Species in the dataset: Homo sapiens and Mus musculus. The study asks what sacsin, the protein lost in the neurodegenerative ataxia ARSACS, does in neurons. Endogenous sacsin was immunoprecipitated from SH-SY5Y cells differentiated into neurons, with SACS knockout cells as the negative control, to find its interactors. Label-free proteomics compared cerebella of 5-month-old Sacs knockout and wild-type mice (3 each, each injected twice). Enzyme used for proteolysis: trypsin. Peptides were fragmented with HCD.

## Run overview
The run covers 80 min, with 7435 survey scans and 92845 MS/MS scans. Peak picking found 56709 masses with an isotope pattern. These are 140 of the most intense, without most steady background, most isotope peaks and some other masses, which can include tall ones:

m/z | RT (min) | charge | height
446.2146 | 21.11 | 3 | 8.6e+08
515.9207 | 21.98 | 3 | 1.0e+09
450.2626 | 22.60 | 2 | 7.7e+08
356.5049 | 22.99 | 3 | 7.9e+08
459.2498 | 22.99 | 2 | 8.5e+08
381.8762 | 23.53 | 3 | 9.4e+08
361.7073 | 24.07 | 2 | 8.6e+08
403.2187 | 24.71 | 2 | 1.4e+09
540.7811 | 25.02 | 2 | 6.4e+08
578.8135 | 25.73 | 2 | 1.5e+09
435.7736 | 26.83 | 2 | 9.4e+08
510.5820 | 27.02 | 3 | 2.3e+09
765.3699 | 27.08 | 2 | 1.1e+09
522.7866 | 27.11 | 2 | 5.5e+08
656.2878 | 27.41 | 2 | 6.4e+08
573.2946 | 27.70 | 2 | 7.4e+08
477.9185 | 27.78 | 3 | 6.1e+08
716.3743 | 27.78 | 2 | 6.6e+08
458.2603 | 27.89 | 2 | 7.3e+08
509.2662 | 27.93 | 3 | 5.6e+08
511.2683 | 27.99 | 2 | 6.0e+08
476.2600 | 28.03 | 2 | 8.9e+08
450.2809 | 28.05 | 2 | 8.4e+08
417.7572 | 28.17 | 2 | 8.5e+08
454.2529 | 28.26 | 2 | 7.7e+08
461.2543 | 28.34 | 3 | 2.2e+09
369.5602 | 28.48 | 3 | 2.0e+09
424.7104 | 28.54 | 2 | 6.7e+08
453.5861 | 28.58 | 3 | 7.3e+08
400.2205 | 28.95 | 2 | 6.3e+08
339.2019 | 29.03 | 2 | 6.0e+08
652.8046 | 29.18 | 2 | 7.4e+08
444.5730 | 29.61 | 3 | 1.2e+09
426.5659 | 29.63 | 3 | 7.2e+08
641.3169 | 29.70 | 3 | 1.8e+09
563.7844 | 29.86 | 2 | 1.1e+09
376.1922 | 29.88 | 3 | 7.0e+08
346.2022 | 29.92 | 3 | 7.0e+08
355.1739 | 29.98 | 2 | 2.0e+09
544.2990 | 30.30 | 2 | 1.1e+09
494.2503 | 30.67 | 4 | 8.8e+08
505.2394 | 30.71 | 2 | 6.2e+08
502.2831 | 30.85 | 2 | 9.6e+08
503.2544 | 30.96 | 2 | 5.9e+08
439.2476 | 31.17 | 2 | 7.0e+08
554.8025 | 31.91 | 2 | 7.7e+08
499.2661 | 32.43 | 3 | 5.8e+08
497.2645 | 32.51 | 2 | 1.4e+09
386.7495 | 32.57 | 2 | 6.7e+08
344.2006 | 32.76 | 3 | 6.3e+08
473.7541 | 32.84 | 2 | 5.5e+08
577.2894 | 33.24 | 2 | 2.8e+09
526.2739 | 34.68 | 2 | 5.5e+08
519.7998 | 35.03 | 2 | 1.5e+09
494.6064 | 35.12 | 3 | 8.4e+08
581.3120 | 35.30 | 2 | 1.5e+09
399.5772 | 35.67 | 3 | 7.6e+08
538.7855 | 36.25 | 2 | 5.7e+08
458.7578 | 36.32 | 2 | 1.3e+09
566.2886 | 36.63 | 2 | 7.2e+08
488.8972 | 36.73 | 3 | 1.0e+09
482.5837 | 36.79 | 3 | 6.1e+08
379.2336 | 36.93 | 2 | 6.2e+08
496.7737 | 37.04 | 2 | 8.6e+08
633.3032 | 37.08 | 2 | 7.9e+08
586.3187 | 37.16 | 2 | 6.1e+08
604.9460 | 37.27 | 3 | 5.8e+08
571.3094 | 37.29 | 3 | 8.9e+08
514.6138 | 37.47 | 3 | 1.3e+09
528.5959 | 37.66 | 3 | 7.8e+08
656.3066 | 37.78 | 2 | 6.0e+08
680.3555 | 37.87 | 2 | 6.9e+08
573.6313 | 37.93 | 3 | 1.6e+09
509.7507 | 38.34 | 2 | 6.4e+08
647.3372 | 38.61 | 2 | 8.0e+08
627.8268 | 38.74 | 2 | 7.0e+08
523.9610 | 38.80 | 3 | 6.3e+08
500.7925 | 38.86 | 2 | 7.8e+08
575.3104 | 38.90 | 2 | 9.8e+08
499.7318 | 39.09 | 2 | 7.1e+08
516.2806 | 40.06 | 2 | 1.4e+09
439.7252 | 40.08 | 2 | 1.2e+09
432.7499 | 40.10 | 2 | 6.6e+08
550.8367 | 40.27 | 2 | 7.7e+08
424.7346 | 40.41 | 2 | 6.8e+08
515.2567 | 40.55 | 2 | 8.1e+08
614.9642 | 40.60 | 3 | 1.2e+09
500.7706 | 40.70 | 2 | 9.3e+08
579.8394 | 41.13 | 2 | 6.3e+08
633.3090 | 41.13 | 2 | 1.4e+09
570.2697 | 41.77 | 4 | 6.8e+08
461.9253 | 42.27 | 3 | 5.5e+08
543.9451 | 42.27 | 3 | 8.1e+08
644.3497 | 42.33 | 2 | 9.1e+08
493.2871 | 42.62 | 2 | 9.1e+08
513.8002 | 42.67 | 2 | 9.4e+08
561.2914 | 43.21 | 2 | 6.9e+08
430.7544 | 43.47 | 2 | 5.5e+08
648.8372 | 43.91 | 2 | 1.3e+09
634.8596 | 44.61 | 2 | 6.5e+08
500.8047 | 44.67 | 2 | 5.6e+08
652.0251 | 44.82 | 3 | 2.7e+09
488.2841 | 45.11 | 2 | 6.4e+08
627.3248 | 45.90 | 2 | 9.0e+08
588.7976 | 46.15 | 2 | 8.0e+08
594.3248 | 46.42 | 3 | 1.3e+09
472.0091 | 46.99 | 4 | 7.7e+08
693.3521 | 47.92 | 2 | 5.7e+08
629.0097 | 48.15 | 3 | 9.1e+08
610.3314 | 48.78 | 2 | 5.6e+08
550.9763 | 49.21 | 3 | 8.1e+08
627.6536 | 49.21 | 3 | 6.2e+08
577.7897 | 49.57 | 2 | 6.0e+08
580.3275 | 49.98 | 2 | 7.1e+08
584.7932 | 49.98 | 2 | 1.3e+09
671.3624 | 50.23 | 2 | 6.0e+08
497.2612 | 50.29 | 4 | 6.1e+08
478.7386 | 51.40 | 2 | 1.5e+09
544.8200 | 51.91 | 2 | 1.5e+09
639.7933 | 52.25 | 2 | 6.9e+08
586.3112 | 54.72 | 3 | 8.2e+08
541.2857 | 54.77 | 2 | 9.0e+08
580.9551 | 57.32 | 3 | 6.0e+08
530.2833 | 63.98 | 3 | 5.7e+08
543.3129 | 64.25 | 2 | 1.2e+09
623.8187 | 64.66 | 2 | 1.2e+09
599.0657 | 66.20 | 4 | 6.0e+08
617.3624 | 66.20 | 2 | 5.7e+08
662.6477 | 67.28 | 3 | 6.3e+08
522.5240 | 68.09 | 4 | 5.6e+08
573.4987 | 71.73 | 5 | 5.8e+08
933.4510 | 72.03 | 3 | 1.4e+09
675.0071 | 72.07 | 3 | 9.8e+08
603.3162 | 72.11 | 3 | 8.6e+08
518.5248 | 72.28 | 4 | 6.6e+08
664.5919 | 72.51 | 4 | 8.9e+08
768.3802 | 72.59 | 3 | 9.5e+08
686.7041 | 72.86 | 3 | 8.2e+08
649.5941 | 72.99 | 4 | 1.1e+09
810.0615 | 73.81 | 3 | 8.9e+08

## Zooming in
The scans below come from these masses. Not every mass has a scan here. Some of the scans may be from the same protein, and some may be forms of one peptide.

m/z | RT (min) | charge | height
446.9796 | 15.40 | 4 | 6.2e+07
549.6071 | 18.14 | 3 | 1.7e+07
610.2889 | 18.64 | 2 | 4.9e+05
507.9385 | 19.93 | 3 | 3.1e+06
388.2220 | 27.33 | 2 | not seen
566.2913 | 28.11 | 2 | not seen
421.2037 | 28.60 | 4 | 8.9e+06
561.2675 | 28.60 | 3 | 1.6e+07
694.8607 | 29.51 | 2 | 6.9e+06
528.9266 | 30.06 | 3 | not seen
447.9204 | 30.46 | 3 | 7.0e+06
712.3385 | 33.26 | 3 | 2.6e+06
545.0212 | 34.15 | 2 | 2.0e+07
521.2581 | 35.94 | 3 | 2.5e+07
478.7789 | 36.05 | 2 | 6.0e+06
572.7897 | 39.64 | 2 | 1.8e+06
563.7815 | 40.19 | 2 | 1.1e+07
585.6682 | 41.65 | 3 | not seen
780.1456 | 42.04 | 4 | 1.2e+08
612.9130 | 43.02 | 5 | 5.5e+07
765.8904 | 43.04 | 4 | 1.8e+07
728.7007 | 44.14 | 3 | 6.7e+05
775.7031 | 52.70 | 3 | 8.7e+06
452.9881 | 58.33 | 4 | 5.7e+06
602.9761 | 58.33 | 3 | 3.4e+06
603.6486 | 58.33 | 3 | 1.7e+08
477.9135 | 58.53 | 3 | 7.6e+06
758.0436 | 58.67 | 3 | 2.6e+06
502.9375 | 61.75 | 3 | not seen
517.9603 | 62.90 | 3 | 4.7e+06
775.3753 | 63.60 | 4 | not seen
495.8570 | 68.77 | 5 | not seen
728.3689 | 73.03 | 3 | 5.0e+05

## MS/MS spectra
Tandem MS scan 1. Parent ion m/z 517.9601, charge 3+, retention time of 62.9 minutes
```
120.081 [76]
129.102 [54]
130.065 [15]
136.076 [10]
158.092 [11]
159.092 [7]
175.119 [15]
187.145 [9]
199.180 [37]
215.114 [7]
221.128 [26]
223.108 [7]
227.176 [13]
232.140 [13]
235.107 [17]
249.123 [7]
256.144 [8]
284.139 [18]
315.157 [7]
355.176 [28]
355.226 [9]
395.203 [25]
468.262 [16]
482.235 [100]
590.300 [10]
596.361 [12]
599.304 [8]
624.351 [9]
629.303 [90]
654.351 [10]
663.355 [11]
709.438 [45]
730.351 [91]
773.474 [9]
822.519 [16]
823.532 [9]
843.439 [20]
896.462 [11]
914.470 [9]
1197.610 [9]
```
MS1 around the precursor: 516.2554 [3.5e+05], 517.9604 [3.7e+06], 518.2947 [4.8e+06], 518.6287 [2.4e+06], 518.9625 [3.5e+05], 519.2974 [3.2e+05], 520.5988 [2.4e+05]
Peptide matches:
1) LLKPWALTFSYGR, 0.99
Annotated peaks: 175.119 = y1; 232.140 = y2; 395.203 = y3; 482.235 = y4; 629.303 = y5; 315.157 = y5²⁺; 730.351 = y6; 843.439 = y7; 914.470 = y8; 1197.610 = y10; 599.304 = y10²⁺; 663.355 = y11²⁺; 227.176 = b2; 709.438 = b6; 355.226 = b6²⁺; 822.519 = b7; 158.092 = y1-NH3; 215.114 = y2-NH3; 896.462 = y8-H2O; 590.300 = y10-H2O²⁺; 654.351 = y11-H2O²⁺; 199.180 = a2; 221.128 = int. TF-CO; 235.107 = int. FS; 249.123 = int. TF; 256.144 = int. PW-CO; 284.139 = int. PW; 355.176 = int. PWA; 468.262 = int. PWAL; 120.081 = imm. F; 136.076 = imm. Y; 159.092 = imm. W

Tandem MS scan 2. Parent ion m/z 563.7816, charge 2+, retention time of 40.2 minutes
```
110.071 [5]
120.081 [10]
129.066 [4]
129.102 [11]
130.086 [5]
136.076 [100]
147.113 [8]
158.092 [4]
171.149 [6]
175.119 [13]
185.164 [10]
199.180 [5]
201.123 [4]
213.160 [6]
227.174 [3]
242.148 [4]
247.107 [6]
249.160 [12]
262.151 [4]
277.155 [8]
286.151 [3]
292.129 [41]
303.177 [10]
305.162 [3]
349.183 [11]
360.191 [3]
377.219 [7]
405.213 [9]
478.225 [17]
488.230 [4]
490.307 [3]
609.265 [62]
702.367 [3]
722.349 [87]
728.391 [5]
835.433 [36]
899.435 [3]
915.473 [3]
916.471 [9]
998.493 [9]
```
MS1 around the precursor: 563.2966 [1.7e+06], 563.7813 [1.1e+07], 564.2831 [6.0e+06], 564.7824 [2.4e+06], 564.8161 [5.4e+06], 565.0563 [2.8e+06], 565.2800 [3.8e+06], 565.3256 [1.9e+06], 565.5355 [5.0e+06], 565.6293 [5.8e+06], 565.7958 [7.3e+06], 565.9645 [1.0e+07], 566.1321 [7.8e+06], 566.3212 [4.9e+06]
Peptide matches:
1) GAYLLMESSR, 0.99
Annotated peaks: 175.119 = y1; 262.151 = y2; 349.183 = y3; 478.225 = y4; 609.265 = y5; 722.349 = y6; 835.433 = y7; 998.493 = y8; 129.066 = b2; 292.129 = b3; 405.213 = b4; 158.092 = y1-NH3; 377.219 = a4; 199.180 = int. LL-CO; 227.174 = int. LL; 249.160 = int. YL-CO; 277.155 = int. YL; 136.076 = imm. Y

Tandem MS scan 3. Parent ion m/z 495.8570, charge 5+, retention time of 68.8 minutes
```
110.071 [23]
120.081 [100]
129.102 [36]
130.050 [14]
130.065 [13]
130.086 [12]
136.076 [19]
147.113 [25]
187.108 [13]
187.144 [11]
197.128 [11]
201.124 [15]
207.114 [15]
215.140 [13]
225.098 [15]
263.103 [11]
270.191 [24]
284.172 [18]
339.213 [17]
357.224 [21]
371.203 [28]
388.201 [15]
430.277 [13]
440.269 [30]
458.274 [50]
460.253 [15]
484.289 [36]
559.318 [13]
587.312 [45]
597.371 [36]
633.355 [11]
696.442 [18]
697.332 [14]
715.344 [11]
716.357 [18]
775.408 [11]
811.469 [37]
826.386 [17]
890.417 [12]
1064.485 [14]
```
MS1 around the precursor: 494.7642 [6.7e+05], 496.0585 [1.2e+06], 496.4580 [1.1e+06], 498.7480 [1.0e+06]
Peptide matches:
1) RLSTEEATRWAESFDVLLSHK, 0.99
Annotated peaks: 147.113 = y1; 284.172 = y2; 371.203 = y3; 484.289 = y4; 597.371 = y5; 696.442 = y6; 811.469 = y7; 270.191 = b2; 357.224 = b3; 458.274 = b4; 587.312 = b5; 716.357 = b6; 890.417 = b15²⁺; 129.102 = y1-H2O; 130.086 = y1-NH3; 339.213 = b3-H2O; 430.277 = a4; 559.318 = a5; 201.124 = int. LS; 225.098 = int. SH; 263.103 = int. FD; 110.071 = imm. H; 120.081 = imm. F

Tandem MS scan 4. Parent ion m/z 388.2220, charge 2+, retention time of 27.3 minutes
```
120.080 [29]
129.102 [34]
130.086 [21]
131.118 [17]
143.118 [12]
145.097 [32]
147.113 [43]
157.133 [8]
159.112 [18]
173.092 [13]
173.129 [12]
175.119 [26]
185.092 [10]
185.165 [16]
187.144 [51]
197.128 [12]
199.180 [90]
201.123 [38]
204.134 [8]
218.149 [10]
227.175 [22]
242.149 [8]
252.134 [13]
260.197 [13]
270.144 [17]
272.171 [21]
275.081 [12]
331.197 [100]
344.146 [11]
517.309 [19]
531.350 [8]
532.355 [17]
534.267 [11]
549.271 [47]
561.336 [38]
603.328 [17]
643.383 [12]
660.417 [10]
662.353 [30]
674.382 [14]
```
Peptide matches:
1) LLSMPSK, 0.80
2) LLDMVGK, 0.15
Annotated peaks (first sequence): 147.113 = y1; 331.197 = y3; 549.271 = y5; 662.353 = y6; 227.175 = b2; 129.102 = y1-H2O; 130.086 = y1-NH3; 199.180 = a2

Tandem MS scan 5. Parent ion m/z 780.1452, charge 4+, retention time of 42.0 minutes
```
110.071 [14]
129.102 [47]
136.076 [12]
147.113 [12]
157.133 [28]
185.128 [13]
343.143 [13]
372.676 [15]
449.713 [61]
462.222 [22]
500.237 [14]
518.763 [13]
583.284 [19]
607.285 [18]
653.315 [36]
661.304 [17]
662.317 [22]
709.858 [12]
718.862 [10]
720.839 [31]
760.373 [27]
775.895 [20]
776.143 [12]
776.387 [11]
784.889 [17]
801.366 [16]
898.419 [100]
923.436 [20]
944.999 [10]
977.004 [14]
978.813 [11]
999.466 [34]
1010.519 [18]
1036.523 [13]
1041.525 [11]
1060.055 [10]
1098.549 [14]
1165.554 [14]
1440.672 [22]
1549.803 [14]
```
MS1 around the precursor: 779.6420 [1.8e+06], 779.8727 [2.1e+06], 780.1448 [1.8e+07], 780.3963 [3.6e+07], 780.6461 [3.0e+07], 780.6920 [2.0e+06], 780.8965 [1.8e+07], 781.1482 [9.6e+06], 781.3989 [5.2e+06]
Peptide matches:
1) ALSDHHVYLEGTLLKPNMVTPGHAC(cam)TQK, 0.99
Annotated peaks: 147.113 = y1; 607.285 = y5; 372.676 = y6²⁺; 801.366 = y7; 898.419 = y8; 449.713 = y8²⁺; 999.466 = y9; 500.237 = y9²⁺; 1440.672 = y13; 720.839 = y13²⁺; 784.889 = y14²⁺; 977.004 = y18²⁺; 1041.525 = y19²⁺; 185.128 = b2; 661.304 = b6; 760.373 = b7; 923.436 = b8; 462.222 = b8²⁺; 1036.523 = b9; 518.763 = b9²⁺; 1165.554 = b10; 583.284 = b10²⁺; 662.317 = b12²⁺; 718.862 = b13²⁺; 1549.803 = b14; 944.999 = b17²⁺; 1010.519 = b18²⁺; 1060.055 = b19²⁺; 129.102 = y1-H2O; 653.315 = b12-H2O²⁺; 709.858 = b13-H2O²⁺; 157.133 = a2; 775.895 = prec-NH3⁴⁺; 343.143 = int. PNM; 110.071 = imm. H; 136.076 = imm. Y; 776.143 = prec-NH3⁴⁺ isotope; 776.387 = prec-NH3⁴⁺ 2nd isotope

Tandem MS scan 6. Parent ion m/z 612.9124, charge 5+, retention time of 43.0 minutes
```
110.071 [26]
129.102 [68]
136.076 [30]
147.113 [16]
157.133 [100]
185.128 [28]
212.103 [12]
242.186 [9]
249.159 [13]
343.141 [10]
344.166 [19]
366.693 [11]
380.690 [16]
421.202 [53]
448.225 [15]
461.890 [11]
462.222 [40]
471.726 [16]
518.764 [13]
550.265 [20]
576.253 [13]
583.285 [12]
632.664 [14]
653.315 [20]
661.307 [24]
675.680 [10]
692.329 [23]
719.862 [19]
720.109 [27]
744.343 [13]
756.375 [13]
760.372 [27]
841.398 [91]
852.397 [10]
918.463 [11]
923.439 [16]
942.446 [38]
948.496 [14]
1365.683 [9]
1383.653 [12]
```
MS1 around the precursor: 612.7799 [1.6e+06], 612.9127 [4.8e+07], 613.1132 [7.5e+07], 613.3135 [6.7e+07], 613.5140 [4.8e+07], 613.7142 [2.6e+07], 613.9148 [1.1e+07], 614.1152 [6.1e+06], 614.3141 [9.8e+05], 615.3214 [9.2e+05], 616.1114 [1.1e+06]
Relative to scan 5, this peptide measures about 57.03 Da lighter. Recurring here: that scan's b2, b6, b7, b8, b8²⁺, b9²⁺, b10²⁺ and y1. Shifted by that mass, divided by the ion's charge: scan 5's y5 to 550.265, y6²⁺ to 344.166, y7 to 744.343, y8 to 841.398, y8²⁺ to 421.202.
Peptide matches:
1) ALSDHHVYLEGTLLKPNMVTPGHACTQK, 0.99
Annotated peaks: 147.113 = y1; 550.265 = y5; 344.166 = y6²⁺; 744.343 = y7; 841.398 = y8; 421.202 = y8²⁺; 942.446 = y9; 471.726 = y9²⁺; 1383.653 = y13; 692.329 = y13²⁺; 461.890 = y13³⁺; 756.375 = y14²⁺; 948.496 = y18²⁺; 632.664 = y18³⁺; 675.680 = y19³⁺; 185.128 = b2; 661.307 = b6; 760.372 = b7; 380.690 = b7²⁺; 923.439 = b8; 462.222 = b8²⁺; 518.764 = b9²⁺; 583.285 = b10²⁺; 129.102 = y1-H2O; 653.315 = b12-H2O²⁺; 157.133 = a2; 212.103 = int. PN; 242.186 = int. LK; 343.141 = int. PNM; 110.071 = imm. H; 136.076 = imm. Y

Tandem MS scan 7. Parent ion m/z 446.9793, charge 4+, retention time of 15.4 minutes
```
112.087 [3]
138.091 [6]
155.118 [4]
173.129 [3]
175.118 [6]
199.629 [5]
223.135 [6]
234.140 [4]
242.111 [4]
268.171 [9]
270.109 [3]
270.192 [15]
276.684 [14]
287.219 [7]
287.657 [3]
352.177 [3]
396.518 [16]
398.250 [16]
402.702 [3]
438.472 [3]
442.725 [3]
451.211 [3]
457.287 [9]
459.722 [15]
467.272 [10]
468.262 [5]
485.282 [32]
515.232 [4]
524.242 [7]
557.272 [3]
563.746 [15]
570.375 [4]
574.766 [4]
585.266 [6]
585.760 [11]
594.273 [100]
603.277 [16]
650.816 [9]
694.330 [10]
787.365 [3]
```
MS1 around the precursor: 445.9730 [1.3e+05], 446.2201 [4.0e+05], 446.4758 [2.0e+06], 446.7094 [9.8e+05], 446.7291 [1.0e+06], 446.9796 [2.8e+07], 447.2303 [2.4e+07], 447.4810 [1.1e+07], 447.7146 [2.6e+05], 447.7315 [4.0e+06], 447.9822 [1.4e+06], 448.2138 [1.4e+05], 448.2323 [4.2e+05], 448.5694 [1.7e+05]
Peptide matches:
1) RLQSIGT(-h2o)ENTEENRR, 0.65
2) RLQSIGTE(-h2o)NTEENRR, 0.10
3) RLQS(-h2o)IGTENTEENRR, 0.05
Annotated peaks (first sequence): 175.118 = y1; 223.135 = y3²⁺; 287.657 = y4²⁺; 352.177 = y5²⁺; 402.702 = y6²⁺; 459.722 = y7²⁺; 524.242 = y8²⁺; 594.273 = y10²⁺; 396.518 = y10³⁺; 650.816 = y11²⁺; 694.330 = y12²⁺; 270.192 = b2; 398.250 = b3; 199.629 = b3²⁺; 485.282 = b4; 787.365 = y6-NH3; 451.211 = y7-NH3²⁺; 585.266 = y10-H2O²⁺; 585.760 = y10-NH3²⁺; 467.272 = b4-H2O; 234.140 = b4-H2O²⁺; 457.287 = a4; 442.725 = prec-NH3⁴⁺; 270.109 = int. GT(-h2o)E; 112.087 = imm. R-NH3

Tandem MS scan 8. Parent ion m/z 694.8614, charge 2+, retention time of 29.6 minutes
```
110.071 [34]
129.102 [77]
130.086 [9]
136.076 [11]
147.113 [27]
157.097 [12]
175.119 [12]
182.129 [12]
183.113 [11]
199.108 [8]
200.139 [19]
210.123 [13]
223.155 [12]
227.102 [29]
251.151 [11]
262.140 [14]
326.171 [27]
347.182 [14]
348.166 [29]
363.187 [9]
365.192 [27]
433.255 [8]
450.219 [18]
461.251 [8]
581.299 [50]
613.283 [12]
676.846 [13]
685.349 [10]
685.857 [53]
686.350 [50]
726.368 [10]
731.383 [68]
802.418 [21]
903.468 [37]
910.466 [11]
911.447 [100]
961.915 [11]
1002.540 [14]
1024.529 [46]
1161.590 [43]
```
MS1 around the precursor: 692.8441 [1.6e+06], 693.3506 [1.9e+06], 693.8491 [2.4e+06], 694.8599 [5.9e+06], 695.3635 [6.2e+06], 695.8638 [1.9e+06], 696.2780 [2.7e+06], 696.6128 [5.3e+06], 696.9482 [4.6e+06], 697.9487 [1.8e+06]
Peptide matches:
1) QVHIGQLYSTDK, 0.99
Annotated peaks: 147.113 = y1; 262.140 = y2; 363.187 = y3; 450.219 = y4; 613.283 = y5; 726.368 = y6; 911.447 = y8; 1024.529 = y9; 1161.590 = y10; 581.299 = y10²⁺; 365.192 = b3; 129.102 = y1-H2O; 130.086 = y1-NH3; 210.123 = b2-H2O; 347.182 = b3-H2O; 348.166 = b3-NH3; 461.251 = b4-NH3; 200.139 = a2; 685.857 = prec-H2O²⁺; 686.350 = prec-NH3²⁺; 223.155 = int. HI-CO; 251.151 = int. HI; 110.071 = imm. H; 136.076 = imm. Y
Likely also present: SAPEVTAPGAPAYR (2+), giving 175.119 = y1; 731.383 = y7; 802.418 = y8; 903.468 = y9; 1002.540 = y10

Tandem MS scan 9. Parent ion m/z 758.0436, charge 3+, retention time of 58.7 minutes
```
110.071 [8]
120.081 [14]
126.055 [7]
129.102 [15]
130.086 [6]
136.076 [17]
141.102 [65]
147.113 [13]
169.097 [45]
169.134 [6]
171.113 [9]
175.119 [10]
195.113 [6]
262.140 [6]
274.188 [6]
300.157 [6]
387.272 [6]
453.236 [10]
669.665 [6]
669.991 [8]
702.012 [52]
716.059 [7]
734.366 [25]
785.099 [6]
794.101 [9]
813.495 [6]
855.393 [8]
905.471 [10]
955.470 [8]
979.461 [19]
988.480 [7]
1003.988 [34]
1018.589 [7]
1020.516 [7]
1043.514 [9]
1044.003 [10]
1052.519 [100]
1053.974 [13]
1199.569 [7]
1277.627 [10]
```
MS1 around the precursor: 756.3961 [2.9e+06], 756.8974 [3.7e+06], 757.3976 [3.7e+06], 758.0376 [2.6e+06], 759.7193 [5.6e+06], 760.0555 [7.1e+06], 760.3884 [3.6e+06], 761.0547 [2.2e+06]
Peptide matches:
1) APPPSLTDCIGTVDSRAESIDK, 0.90
Annotated peaks: 147.113 = y1; 262.140 = y2; 905.471 = y8; 453.236 = y8²⁺; 1020.516 = y9; 1277.627 = y12; 855.393 = y16²⁺; 955.470 = y18²⁺; 1003.988 = y19²⁺; 669.665 = y19³⁺; 702.012 = y20³⁺; 734.366 = y21³⁺; 169.097 = b2; 1052.519 = b11; 129.102 = y1-H2O; 130.086 = y1-NH3; 1043.514 = y20-H2O²⁺; 1044.003 = y20-NH3²⁺; 141.102 = a2; 171.113 = int. IG; 195.113 = int. PP

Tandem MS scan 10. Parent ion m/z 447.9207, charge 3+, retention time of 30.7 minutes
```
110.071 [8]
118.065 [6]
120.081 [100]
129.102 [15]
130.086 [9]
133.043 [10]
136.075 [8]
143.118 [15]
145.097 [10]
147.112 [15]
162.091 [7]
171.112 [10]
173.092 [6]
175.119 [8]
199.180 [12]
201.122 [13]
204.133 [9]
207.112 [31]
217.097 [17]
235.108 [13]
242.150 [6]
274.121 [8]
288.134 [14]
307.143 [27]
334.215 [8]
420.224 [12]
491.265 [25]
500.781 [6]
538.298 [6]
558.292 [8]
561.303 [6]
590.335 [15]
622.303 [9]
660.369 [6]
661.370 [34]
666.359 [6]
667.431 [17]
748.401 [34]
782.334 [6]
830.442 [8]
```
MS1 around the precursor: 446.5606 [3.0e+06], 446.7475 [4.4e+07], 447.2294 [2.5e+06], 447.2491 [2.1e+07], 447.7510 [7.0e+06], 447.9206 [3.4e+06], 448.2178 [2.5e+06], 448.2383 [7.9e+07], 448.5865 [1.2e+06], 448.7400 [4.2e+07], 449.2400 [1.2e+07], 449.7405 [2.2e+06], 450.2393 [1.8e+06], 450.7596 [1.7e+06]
Peptide matches:
1) LLDGLAQARAEGK, 0.90
Annotated peaks: 147.112 = y1; 204.133 = y2; 830.442 = y8; 500.781 = y10²⁺; 558.292 = y11²⁺; 129.102 = y1-H2O; 130.086 = y1-NH3; 561.303 = b11-NH3²⁺; 199.180 = a2
Likely also present: FSAVALC(cam)K (2+), giving 235.108 = b2; 307.143 = y2; 420.224 = y3; 491.265 = y4; 590.335 = y5; 661.370 = y6; 748.401 = y7

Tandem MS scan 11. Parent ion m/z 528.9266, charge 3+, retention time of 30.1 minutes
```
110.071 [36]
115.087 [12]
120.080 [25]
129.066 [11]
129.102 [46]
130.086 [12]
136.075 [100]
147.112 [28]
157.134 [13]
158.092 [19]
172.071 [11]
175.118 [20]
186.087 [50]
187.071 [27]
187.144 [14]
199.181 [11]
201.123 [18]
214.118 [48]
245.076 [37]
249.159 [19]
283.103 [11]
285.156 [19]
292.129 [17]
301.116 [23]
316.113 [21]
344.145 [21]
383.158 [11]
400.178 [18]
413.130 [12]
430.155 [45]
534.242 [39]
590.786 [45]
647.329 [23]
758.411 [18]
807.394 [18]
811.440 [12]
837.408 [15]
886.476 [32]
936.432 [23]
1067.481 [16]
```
Against scan 2, the neutral mass is about 458.21 Da heavier. The peaks in common include scan 2's b2 and b3. Shifted by that mass: that scan's y3 to 807.394 (y7 here), y4 to 936.432 (y8 here), y5 to 1067.481 (y9 here).
Peptide matches:
1) GAYLLMESSRSQDK, 0.99
Annotated peaks: 147.112 = y1; 807.394 = y7; 936.432 = y8; 1067.481 = y9; 534.242 = y9²⁺; 590.786 = y10²⁺; 647.329 = y11²⁺; 129.066 = b2; 292.129 = b3; 129.102 = y1-H2O; 130.086 = y1-NH3; 136.075 = imm. Y

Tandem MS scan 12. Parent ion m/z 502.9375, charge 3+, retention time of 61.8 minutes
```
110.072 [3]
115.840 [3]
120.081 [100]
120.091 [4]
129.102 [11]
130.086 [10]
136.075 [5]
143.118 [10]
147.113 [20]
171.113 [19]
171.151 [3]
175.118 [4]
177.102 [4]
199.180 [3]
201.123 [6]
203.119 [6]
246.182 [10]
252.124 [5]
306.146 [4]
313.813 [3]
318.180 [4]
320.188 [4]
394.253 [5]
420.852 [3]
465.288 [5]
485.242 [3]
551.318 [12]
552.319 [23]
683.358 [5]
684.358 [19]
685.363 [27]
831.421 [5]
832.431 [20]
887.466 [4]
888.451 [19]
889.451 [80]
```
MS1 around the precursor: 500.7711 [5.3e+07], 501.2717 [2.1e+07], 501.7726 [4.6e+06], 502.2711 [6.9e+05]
Peptide matches: unidentified

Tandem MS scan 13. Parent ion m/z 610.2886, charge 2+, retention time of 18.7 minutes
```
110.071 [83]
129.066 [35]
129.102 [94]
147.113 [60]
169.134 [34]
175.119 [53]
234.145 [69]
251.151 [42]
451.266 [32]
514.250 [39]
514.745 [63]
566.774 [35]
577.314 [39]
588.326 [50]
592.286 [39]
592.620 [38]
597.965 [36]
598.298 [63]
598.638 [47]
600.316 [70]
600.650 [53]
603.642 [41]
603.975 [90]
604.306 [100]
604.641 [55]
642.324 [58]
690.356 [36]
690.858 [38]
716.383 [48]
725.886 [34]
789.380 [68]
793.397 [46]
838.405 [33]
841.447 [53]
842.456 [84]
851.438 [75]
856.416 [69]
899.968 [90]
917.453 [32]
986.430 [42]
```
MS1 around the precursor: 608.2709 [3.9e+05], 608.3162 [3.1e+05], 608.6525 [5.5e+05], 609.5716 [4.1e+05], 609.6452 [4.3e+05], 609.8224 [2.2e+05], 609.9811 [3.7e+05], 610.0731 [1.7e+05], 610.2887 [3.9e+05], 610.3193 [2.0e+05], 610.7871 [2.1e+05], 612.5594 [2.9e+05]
Peptide matches:
1) SSQQFHEAASK, 0.99
Annotated peaks: 147.113 = y1; 234.145 = y2; 642.324 = y6; 789.380 = y7; 917.453 = y8; 566.774 = y10²⁺; 986.430 = b9; 129.102 = y1-H2O; 514.250 = y9-H2O²⁺; 514.745 = y9-NH3²⁺; 110.071 = imm. H

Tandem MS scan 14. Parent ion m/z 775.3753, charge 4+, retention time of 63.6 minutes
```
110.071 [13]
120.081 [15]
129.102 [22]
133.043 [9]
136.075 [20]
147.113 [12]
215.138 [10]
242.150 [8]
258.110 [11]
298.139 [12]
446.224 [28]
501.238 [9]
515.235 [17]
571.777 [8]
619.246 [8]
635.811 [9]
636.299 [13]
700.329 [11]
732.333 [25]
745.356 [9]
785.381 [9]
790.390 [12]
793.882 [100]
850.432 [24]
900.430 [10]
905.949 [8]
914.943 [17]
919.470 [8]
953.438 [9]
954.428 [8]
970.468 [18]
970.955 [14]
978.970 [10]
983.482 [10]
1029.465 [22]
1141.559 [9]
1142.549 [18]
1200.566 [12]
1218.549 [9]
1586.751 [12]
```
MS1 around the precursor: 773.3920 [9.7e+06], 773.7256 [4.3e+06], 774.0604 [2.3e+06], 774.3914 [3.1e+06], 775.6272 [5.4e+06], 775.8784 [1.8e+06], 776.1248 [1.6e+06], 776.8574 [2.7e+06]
Peptide matches:
1) C(cam)SENKLPAELQELPGLTHQYWSAPSDK, 0.99
Annotated peaks: 147.113 = y1; 446.224 = y4; 953.438 = y8; 1218.549 = y10; 745.356 = y13²⁺; 1586.751 = y14; 793.882 = y14²⁺; 850.432 = y15²⁺; 914.943 = y16²⁺; 978.970 = y17²⁺; 619.246 = b5; 732.333 = b6; 900.430 = b8; 1029.465 = b9; 515.235 = b9²⁺; 1142.549 = b10; 571.777 = b10²⁺; 635.811 = b11²⁺; 700.329 = b12²⁺; 129.102 = y1-H2O; 785.381 = y14-NH3²⁺; 905.949 = y16-H2O²⁺; 970.468 = y17-NH3²⁺; 133.043 = a1; 215.138 = int. LT; 242.150 = int. LQ; 258.110 = int. QE; 298.139 = int. PAE; 110.071 = imm. H; 136.075 = imm. Y

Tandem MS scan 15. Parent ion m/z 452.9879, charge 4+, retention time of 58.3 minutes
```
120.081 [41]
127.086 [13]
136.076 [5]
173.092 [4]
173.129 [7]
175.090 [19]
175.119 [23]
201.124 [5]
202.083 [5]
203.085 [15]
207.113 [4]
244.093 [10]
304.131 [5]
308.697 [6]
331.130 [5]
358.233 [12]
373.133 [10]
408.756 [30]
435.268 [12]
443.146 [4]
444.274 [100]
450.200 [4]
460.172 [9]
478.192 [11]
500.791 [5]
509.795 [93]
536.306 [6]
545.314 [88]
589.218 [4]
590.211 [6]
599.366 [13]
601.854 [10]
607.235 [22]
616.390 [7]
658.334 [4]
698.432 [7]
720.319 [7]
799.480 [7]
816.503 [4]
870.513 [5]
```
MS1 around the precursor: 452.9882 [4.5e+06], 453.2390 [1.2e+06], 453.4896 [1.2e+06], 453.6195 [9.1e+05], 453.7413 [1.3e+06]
Peptide matches:
1) FSNEEIAMATVTALRR, 0.99
Annotated peaks: 175.119 = y1; 616.390 = y5; 308.697 = y5²⁺; 358.233 = y6²⁺; 816.503 = y7; 408.756 = y7²⁺; 444.274 = y8²⁺; 509.795 = y9²⁺; 545.314 = y10²⁺; 601.854 = y11²⁺; 478.192 = b4; 607.235 = b5; 720.319 = b6; 599.366 = y5-NH3; 698.432 = y6-NH3; 799.480 = y7-NH3; 870.513 = y8-NH3; 435.268 = y8-H2O²⁺; 500.791 = y9-H2O²⁺; 536.306 = y10-H2O²⁺; 590.211 = b5-NH3; 207.113 = a2; 450.200 = a4; 173.092 = int. AT; 173.129 = int. TV-CO; 175.090 = int. AM-CO; 201.124 = int. TV; 202.083 = int. SN; 203.085 = int. AM; 244.093 = int. NE; 304.131 = int. MAT; 373.133 = int. NEE; 120.081 = imm. F

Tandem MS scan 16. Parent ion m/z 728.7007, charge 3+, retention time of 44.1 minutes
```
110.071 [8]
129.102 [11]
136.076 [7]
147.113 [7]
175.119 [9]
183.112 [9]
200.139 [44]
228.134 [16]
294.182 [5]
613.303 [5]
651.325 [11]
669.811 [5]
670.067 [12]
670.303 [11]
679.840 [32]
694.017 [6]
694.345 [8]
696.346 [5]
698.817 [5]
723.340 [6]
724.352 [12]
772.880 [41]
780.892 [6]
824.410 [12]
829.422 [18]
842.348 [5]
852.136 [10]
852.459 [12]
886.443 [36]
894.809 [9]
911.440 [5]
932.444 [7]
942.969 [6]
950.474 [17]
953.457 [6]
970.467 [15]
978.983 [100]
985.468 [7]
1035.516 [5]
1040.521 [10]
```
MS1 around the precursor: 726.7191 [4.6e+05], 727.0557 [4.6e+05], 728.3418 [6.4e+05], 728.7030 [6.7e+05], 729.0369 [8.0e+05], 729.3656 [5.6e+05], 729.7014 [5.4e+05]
Peptide matches:
1) NLGQNLWGPHRYGC(cam)LSGVR, 0.99
Annotated peaks: 175.119 = y1; 911.440 = y8; 651.325 = y11²⁺; 679.840 = y12²⁺; 772.880 = y13²⁺; 829.422 = y14²⁺; 886.443 = y15²⁺; 950.474 = y16²⁺; 978.983 = y17²⁺; 1035.516 = y18²⁺; 228.134 = b2; 970.467 = y17-NH3²⁺; 200.139 = a2; 110.071 = imm. H; 136.076 = imm. Y

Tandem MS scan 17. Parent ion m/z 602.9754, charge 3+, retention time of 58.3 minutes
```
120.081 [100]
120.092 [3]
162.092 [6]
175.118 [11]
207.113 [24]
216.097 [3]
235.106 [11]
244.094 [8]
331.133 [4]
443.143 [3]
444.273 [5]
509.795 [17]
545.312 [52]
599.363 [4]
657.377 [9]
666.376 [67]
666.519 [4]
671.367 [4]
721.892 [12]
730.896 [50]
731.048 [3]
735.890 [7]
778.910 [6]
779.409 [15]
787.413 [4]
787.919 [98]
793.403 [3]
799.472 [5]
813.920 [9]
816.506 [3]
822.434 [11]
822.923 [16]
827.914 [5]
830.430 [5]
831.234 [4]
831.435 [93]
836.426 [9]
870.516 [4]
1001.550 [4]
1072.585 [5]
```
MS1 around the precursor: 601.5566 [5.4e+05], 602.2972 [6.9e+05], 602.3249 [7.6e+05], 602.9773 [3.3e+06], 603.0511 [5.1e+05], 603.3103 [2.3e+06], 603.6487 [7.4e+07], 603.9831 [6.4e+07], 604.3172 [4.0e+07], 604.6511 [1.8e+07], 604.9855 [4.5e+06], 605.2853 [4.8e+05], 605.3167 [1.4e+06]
Peptide matches:
1) FSNEE(-h2o)IAM(ox)ATVTALRR, 0.20
2) FSNE(-h2o)EIAM(ox)ATVTALRR, 0.20
Annotated peaks (first sequence): 175.118 = y1; 816.506 = y7; 444.273 = y8²⁺; 830.430 = y15²⁺; 235.106 = b2; 599.363 = y5-NH3; 799.472 = y7-NH3; 870.516 = y8-NH3; 207.113 = a2; 120.081 = imm. F

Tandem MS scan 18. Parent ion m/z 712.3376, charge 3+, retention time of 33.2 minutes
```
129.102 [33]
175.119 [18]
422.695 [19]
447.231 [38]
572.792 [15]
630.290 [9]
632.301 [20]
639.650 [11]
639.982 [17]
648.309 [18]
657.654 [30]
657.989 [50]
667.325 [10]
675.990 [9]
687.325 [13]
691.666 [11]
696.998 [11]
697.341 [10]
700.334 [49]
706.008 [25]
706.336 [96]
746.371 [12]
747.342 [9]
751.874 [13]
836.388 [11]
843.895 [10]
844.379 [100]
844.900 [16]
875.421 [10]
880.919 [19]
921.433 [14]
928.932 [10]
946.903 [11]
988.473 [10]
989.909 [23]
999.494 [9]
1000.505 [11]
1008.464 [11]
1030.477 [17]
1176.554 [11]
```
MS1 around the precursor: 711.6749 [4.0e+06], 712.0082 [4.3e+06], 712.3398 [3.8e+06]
Peptide matches:
1) W(diox)REEQTERLEALDANSR, 0.40
Annotated peaks: 175.119 = y1; 447.231 = y4; 746.371 = y7; 875.421 = y8; 751.874 = y13²⁺; 880.919 = y15²⁺; 639.650 = y16³⁺; 844.900 = b13²⁺; 836.388 = b13-NH3²⁺; 928.932 = b15-NH3²⁺; 706.336 = prec-H2O³⁺; 639.982 = y16³⁺ isotope

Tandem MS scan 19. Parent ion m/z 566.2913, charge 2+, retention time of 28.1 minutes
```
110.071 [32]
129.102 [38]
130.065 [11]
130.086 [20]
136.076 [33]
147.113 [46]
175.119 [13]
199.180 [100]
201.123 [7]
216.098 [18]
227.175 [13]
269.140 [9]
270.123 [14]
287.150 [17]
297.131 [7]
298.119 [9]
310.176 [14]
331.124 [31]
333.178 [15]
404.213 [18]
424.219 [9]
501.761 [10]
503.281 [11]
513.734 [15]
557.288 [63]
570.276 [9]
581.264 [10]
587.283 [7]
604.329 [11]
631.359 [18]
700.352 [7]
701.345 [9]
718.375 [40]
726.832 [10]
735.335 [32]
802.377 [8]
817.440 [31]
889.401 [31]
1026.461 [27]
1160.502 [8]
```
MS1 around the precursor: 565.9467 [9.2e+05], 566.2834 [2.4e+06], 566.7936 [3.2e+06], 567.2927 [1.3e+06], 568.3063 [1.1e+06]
Peptide matches:
1) QWVNTVAGEK, 0.99
Annotated peaks: 147.113 = y1; 333.178 = y3; 404.213 = y4; 503.281 = y5; 604.329 = y6; 718.375 = y7; 817.440 = y8; 129.102 = y1-H2O; 130.086 = y1-NH3; 701.345 = y7-NH3; 297.131 = b2-H2O; 298.119 = b2-NH3; 287.150 = a2; 557.288 = prec-H2O²⁺

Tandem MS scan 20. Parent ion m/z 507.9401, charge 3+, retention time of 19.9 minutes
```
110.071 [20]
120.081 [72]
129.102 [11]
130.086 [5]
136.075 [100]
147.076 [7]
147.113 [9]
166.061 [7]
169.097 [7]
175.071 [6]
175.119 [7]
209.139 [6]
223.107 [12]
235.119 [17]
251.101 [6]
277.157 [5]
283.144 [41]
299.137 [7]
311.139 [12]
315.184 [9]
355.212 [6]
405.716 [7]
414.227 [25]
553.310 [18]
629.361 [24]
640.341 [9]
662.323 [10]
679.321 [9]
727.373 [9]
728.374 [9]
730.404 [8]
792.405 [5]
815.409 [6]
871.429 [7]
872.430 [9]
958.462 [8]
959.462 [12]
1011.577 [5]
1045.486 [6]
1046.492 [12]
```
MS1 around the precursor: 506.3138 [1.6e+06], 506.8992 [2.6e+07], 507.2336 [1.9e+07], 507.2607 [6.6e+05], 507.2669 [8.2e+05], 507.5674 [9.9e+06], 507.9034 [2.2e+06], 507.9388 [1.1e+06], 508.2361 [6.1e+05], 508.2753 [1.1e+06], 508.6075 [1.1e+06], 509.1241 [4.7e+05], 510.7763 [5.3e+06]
Peptide matches:
1) PHP(ox)YPALTPEQKK, 0.65
2) PHPYP(ox)ALTPEQKK, 0.05
Annotated peaks (first sequence): 147.113 = y1; 629.361 = y5; 315.184 = y5²⁺; 730.404 = y6; 1011.577 = y9; 235.119 = b2; 679.321 = b6; 792.405 = b7; 129.102 = y1-H2O; 130.086 = y1-NH3; 110.071 = imm. H; 136.075 = imm. Y

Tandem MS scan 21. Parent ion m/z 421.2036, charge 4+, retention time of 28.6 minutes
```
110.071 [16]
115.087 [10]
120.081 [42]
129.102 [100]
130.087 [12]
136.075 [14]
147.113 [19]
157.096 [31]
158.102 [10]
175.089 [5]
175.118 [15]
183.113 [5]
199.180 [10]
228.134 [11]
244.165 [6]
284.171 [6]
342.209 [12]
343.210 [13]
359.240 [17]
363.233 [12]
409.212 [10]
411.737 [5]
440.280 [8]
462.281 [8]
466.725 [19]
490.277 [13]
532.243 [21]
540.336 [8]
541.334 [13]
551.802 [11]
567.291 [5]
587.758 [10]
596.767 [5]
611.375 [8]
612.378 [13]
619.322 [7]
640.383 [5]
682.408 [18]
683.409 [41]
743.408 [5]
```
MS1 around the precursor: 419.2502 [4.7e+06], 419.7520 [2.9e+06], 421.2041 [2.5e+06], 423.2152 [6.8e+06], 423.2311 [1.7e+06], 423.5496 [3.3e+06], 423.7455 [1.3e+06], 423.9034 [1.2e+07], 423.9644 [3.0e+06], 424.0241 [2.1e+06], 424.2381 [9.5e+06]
Peptide matches:
1) RVSFEMDEEERVR, 0.99
Annotated peaks: 175.118 = y1; 409.212 = y6²⁺; 466.725 = y7²⁺; 532.243 = y8²⁺; 596.767 = y9²⁺; 343.210 = b3; 490.277 = b4; 619.322 = b5; 587.758 = y9-H2O²⁺; 120.081 = b2-NH3²⁺; 462.281 = a4

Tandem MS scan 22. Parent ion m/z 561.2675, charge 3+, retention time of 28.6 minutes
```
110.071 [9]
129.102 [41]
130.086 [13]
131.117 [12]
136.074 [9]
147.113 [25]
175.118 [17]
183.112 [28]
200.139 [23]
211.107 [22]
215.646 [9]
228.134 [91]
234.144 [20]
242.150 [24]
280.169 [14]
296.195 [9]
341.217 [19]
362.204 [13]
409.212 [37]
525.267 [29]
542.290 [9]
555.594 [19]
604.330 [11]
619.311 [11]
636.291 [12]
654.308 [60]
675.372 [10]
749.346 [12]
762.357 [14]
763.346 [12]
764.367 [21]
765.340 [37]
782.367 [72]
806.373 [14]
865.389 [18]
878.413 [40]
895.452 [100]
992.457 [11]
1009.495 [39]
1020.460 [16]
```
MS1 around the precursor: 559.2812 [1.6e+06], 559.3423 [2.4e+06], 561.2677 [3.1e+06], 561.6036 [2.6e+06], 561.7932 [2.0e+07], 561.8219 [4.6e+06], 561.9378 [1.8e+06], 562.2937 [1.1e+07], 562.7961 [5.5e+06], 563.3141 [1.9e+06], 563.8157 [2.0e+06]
Same neutral mass as scan 21, in a different charge state and at about the same time. The peaks in common include scan 21's b5, y1 and y6²⁺.
Peptide matches:
1) RVSFEMDEEERVR, 0.90
Annotated peaks: 175.118 = y1; 215.646 = y3²⁺; 280.169 = y4²⁺; 409.212 = y6²⁺; 763.346 = y12²⁺; 619.311 = b5; 865.389 = b7; 555.594 = prec-NH3³⁺

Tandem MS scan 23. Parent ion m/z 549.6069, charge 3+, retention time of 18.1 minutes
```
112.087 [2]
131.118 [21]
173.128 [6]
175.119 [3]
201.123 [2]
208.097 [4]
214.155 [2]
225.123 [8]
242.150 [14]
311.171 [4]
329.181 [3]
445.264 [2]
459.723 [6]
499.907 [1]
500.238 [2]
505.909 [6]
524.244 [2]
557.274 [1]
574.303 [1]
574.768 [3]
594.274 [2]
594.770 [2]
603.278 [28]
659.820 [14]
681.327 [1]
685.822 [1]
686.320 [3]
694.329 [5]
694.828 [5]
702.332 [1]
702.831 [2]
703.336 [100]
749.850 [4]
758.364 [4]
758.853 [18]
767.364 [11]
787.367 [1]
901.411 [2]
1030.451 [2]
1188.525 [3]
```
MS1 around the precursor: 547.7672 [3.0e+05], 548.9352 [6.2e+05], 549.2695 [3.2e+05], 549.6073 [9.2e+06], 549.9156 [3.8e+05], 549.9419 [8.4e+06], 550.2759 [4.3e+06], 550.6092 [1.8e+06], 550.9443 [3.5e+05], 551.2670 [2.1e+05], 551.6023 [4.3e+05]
Peptide matches:
1) LQSIGTENTEENRR, 0.98
Annotated peaks: 175.119 = y1; 445.264 = y3; 574.303 = y4; 459.723 = y7²⁺; 524.244 = y8²⁺; 574.768 = y9²⁺; 603.278 = y10²⁺; 659.820 = y11²⁺; 767.364 = y13²⁺; 242.150 = b2; 329.181 = b3; 557.274 = y4-NH3; 686.320 = y5-NH3; 787.367 = y6-NH3; 901.411 = y7-NH3; 1030.451 = y8-NH3; 1188.525 = y10-NH3; 594.274 = y10-H2O²⁺; 594.770 = y10-NH3²⁺; 694.329 = y12-H2O²⁺; 694.828 = y12-NH3²⁺; 758.364 = y13-H2O²⁺; 758.853 = y13-NH3²⁺; 225.123 = b2-NH3; 311.171 = b3-H2O; 214.155 = a2; 173.128 = int. SI-CO; 201.123 = int. SI; 112.087 = imm. R-NH3

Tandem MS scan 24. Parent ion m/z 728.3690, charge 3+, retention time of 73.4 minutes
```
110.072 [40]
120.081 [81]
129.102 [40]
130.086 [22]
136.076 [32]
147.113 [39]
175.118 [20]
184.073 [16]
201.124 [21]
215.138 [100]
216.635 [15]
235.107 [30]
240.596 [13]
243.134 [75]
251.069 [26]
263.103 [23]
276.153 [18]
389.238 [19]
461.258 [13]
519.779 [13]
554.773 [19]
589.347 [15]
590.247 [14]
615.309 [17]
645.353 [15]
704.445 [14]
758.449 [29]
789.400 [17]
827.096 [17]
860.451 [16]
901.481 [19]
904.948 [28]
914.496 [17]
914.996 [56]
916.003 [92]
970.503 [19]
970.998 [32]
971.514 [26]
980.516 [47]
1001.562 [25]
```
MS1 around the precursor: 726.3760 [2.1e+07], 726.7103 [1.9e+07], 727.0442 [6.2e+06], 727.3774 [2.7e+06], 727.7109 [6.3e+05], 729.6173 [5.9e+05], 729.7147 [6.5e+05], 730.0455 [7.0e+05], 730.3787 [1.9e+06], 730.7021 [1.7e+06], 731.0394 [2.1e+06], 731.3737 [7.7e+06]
Peptide matches: no reliable match

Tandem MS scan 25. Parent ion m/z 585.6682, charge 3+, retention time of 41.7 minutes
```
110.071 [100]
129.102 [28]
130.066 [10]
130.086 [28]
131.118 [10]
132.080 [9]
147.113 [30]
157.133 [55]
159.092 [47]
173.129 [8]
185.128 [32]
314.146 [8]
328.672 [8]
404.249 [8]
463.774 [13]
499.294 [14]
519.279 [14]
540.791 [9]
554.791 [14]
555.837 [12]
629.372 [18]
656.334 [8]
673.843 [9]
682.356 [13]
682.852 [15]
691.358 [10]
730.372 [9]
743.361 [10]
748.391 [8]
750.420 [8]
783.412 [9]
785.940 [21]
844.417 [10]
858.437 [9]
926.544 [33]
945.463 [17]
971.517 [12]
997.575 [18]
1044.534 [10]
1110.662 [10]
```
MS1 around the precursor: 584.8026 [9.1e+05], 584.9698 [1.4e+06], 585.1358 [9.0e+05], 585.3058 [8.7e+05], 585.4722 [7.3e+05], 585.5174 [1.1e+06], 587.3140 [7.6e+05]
Peptide matches:
1) ALANQFLAPGRVPTTAK, 0.90
Annotated peaks: 147.113 = y1; 926.544 = y9; 463.774 = y9²⁺; 997.575 = y10; 499.294 = y10²⁺; 1110.662 = y11; 555.837 = y11²⁺; 629.372 = y12²⁺; 750.420 = y14²⁺; 785.940 = y15²⁺; 185.128 = b2; 129.102 = y1-H2O; 130.086 = y1-NH3; 157.133 = a2; 314.146 = int. ANQ
Likely also present: IQDAHRLHHVSSLAWLDEHTLVTTSHDASVK (6+), giving 404.249 = y4; 519.279 = y5; 656.334 = y6; 844.417 = y8; 945.463 = y9; 971.517 = b8; 1044.534 = y10

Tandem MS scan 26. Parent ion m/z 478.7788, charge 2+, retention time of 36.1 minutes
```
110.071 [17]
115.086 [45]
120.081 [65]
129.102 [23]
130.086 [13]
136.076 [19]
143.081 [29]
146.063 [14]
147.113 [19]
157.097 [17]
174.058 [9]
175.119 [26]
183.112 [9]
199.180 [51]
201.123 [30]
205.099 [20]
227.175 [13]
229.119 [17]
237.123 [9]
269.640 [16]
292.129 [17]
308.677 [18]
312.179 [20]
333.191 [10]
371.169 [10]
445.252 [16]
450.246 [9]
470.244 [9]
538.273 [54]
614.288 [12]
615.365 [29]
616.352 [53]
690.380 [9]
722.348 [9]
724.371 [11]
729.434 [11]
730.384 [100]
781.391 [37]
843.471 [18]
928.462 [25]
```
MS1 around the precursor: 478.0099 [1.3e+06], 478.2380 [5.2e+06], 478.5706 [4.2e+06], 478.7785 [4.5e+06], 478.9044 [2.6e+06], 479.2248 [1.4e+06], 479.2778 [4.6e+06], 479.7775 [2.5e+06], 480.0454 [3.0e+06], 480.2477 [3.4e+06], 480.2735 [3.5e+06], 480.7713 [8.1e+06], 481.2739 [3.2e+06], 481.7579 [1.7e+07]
Peptide matches:
1) LLDGLAQAR, 0.99
Annotated peaks: 175.119 = y1; 445.252 = y4; 730.384 = y7; 843.471 = y8; 227.175 = b2; 199.180 = a2
Likely also present: AASGFAFGSVPEHR (3+), giving 143.081 = b2; 312.179 = y2; 538.273 = y4; 724.371 = y6; 781.391 = y7; 928.462 = y8

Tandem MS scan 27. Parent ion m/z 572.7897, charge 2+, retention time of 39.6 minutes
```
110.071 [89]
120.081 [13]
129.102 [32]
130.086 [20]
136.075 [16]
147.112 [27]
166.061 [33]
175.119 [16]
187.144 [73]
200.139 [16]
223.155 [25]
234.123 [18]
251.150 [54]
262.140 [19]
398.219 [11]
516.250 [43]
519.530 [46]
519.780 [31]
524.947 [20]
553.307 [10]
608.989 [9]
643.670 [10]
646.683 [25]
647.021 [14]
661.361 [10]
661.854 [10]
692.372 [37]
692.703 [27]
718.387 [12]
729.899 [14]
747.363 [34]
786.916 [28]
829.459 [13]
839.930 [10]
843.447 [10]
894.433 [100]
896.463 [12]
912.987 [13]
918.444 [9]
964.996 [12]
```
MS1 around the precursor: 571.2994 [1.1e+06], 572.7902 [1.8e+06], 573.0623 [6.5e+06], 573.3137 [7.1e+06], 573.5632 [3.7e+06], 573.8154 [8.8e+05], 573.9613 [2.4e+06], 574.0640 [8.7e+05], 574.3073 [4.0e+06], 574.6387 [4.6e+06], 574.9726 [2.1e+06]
Peptide matches:
1) IHFMC(cam)PLAR, 0.99
Annotated peaks: 175.119 = y1; 747.363 = y6; 894.433 = y7; 516.250 = y8²⁺; 251.150 = b2; 398.219 = b3; 223.155 = a2; 110.071 = imm. H; 120.081 = imm. F

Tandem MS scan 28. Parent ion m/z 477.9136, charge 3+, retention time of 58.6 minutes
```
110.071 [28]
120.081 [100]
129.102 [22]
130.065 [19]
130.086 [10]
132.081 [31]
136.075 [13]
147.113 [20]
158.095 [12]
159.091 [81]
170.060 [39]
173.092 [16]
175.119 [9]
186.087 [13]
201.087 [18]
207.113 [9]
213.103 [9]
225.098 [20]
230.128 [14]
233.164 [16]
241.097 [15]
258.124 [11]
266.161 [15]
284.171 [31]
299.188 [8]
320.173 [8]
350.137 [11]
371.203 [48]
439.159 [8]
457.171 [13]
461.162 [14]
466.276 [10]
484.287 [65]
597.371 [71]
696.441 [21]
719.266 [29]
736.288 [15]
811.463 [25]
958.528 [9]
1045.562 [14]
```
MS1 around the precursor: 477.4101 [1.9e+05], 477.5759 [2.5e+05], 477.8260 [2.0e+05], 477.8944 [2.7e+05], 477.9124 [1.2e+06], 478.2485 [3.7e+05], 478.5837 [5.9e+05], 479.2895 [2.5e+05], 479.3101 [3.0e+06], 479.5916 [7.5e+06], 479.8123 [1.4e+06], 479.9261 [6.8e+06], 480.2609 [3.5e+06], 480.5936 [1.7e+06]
Relative to scan 3, this peptide measures about 1043.53 Da lighter. Shared peaks include that scan's y1, y2, y3, y4, y5, y6 and y7.
Peptide matches:
1) WAESFDVLLSHK, 0.99
Annotated peaks: 147.113 = y1; 284.171 = y2; 371.203 = y3; 484.287 = y4; 597.371 = y5; 299.188 = y5²⁺; 696.441 = y6; 811.463 = y7; 958.528 = y8; 1045.562 = y9; 258.124 = b2; 736.288 = b6; 129.102 = y1-H2O; 130.086 = y1-NH3; 266.161 = y2-H2O; 466.276 = y4-H2O; 230.128 = a2; 173.092 = int. AE-CO; 201.087 = int. AE; 225.098 = int. SH; 350.137 = int. SFD; 110.071 = imm. H; 120.081 = imm. F; 159.091 = imm. W

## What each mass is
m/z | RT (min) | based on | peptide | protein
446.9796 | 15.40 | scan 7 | RLQSIGT(-h2o)ENTEENRR (uncertain) | Aldoa, if the peptide is right
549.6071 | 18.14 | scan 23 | LQSIGTENTEENRR | Aldoa
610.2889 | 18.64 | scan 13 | SSQQFHEAASK | Chchd6
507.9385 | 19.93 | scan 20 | PHP(ox)YPALTPEQKK (uncertain) | Aldoa, if the peptide is right
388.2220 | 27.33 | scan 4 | LLSMPSK (uncertain) | Usp47, if the peptide is right
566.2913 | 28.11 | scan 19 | QWVNTVAGEK | Hp
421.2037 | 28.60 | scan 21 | RVSFEMDEEERVR | Chchd6
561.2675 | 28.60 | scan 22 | RVSFEMDEEERVR | Chchd6
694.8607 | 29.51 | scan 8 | QVHIGQLYSTDK | Lyrm4
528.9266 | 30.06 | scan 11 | GAYLLMESSRSQDK | Mgll
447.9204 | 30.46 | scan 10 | LLDGLAQARAEGK | Plcb3
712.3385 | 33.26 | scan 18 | W(diox)REEQTERLEALDANSR (only a guess) | Clta, if the peptide is right
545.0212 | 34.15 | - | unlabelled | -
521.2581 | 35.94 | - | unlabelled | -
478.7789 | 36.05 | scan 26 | LLDGLAQAR | Plcb3
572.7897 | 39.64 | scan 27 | IHFMC(cam)PLAR | Tex264
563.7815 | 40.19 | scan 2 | GAYLLMESSR | Mgll
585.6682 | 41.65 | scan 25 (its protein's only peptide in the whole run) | ALANQFLAPGRVPTTAK | Use1 (rests on one peptide)
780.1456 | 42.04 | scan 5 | ALSDHHVYLEGTLLKPNMVTPGHAC(cam)TQK | Aldoa
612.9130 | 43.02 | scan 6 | ALSDHHVYLEGTLLKPNMVTPGHACTQK | Aldoa
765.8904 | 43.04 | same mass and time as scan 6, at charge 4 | ALSDHHVYLEGTLLKPNMVTPGHACTQK | Aldoa
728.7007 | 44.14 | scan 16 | NLGQNLWGPHRYGC(cam)LSGVR | Rcc2
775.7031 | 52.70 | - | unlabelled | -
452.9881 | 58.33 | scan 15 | FSNEEIAMATVTALRR | Aldoa
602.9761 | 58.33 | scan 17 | FSNEE(-h2o)IAM(ox)ATVTALRR (only a guess) | Aldoa, if the peptide is right
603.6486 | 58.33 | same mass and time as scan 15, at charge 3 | FSNEEIAMATVTALRR | Aldoa
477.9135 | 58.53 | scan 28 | WAESFDVLLSHK | Rgs8
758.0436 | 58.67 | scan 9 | APPPSLTDCIGTVDSRAESIDK | Chmp5
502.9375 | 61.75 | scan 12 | unlabelled | -
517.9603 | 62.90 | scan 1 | LLKPWALTFSYGR | Aldoa
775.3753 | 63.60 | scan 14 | C(cam)SENKLPAELQELPGLTHQYWSAPSDK | Apex1
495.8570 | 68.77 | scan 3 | RLSTEEATRWAESFDVLLSHK | Rgs8
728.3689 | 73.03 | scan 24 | unlabelled | -

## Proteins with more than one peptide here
- Scans 1, 5, 6, 15 and 23: 4 peptides of Fructose-bisphosphate aldolase A (Aldoa, P05064). These scans cover residues 44-57, 216-259 and 292-304 of its 364 residues. Scans 7, 17 and 20 may belong here too.
- Scans 2 and 11: 2 peptides of Monoglyceride lipase (Mgll, O35678). These scans cover residues 246-259 of its 303 residues.
- Scans 3 and 28: 2 peptides of Regulator of G-protein signaling 8 (Rgs8, Q8BXT1). These scans cover residues 44-64 of its 180 residues.
- Scans 10 and 26: 2 peptides of 1-phosphatidylinositol 4,5-bisphosphate phosphodiesterase beta-3 (Plcb3, P51432). These scans cover residues 993-1005 of its 1234 residues.
- Scans 13, 21 and 22: 2 peptides of MICOS complex subunit Mic25 (Chchd6, Q91VN4). These scans cover residues 11-23 and 211-221 of its 273 residues.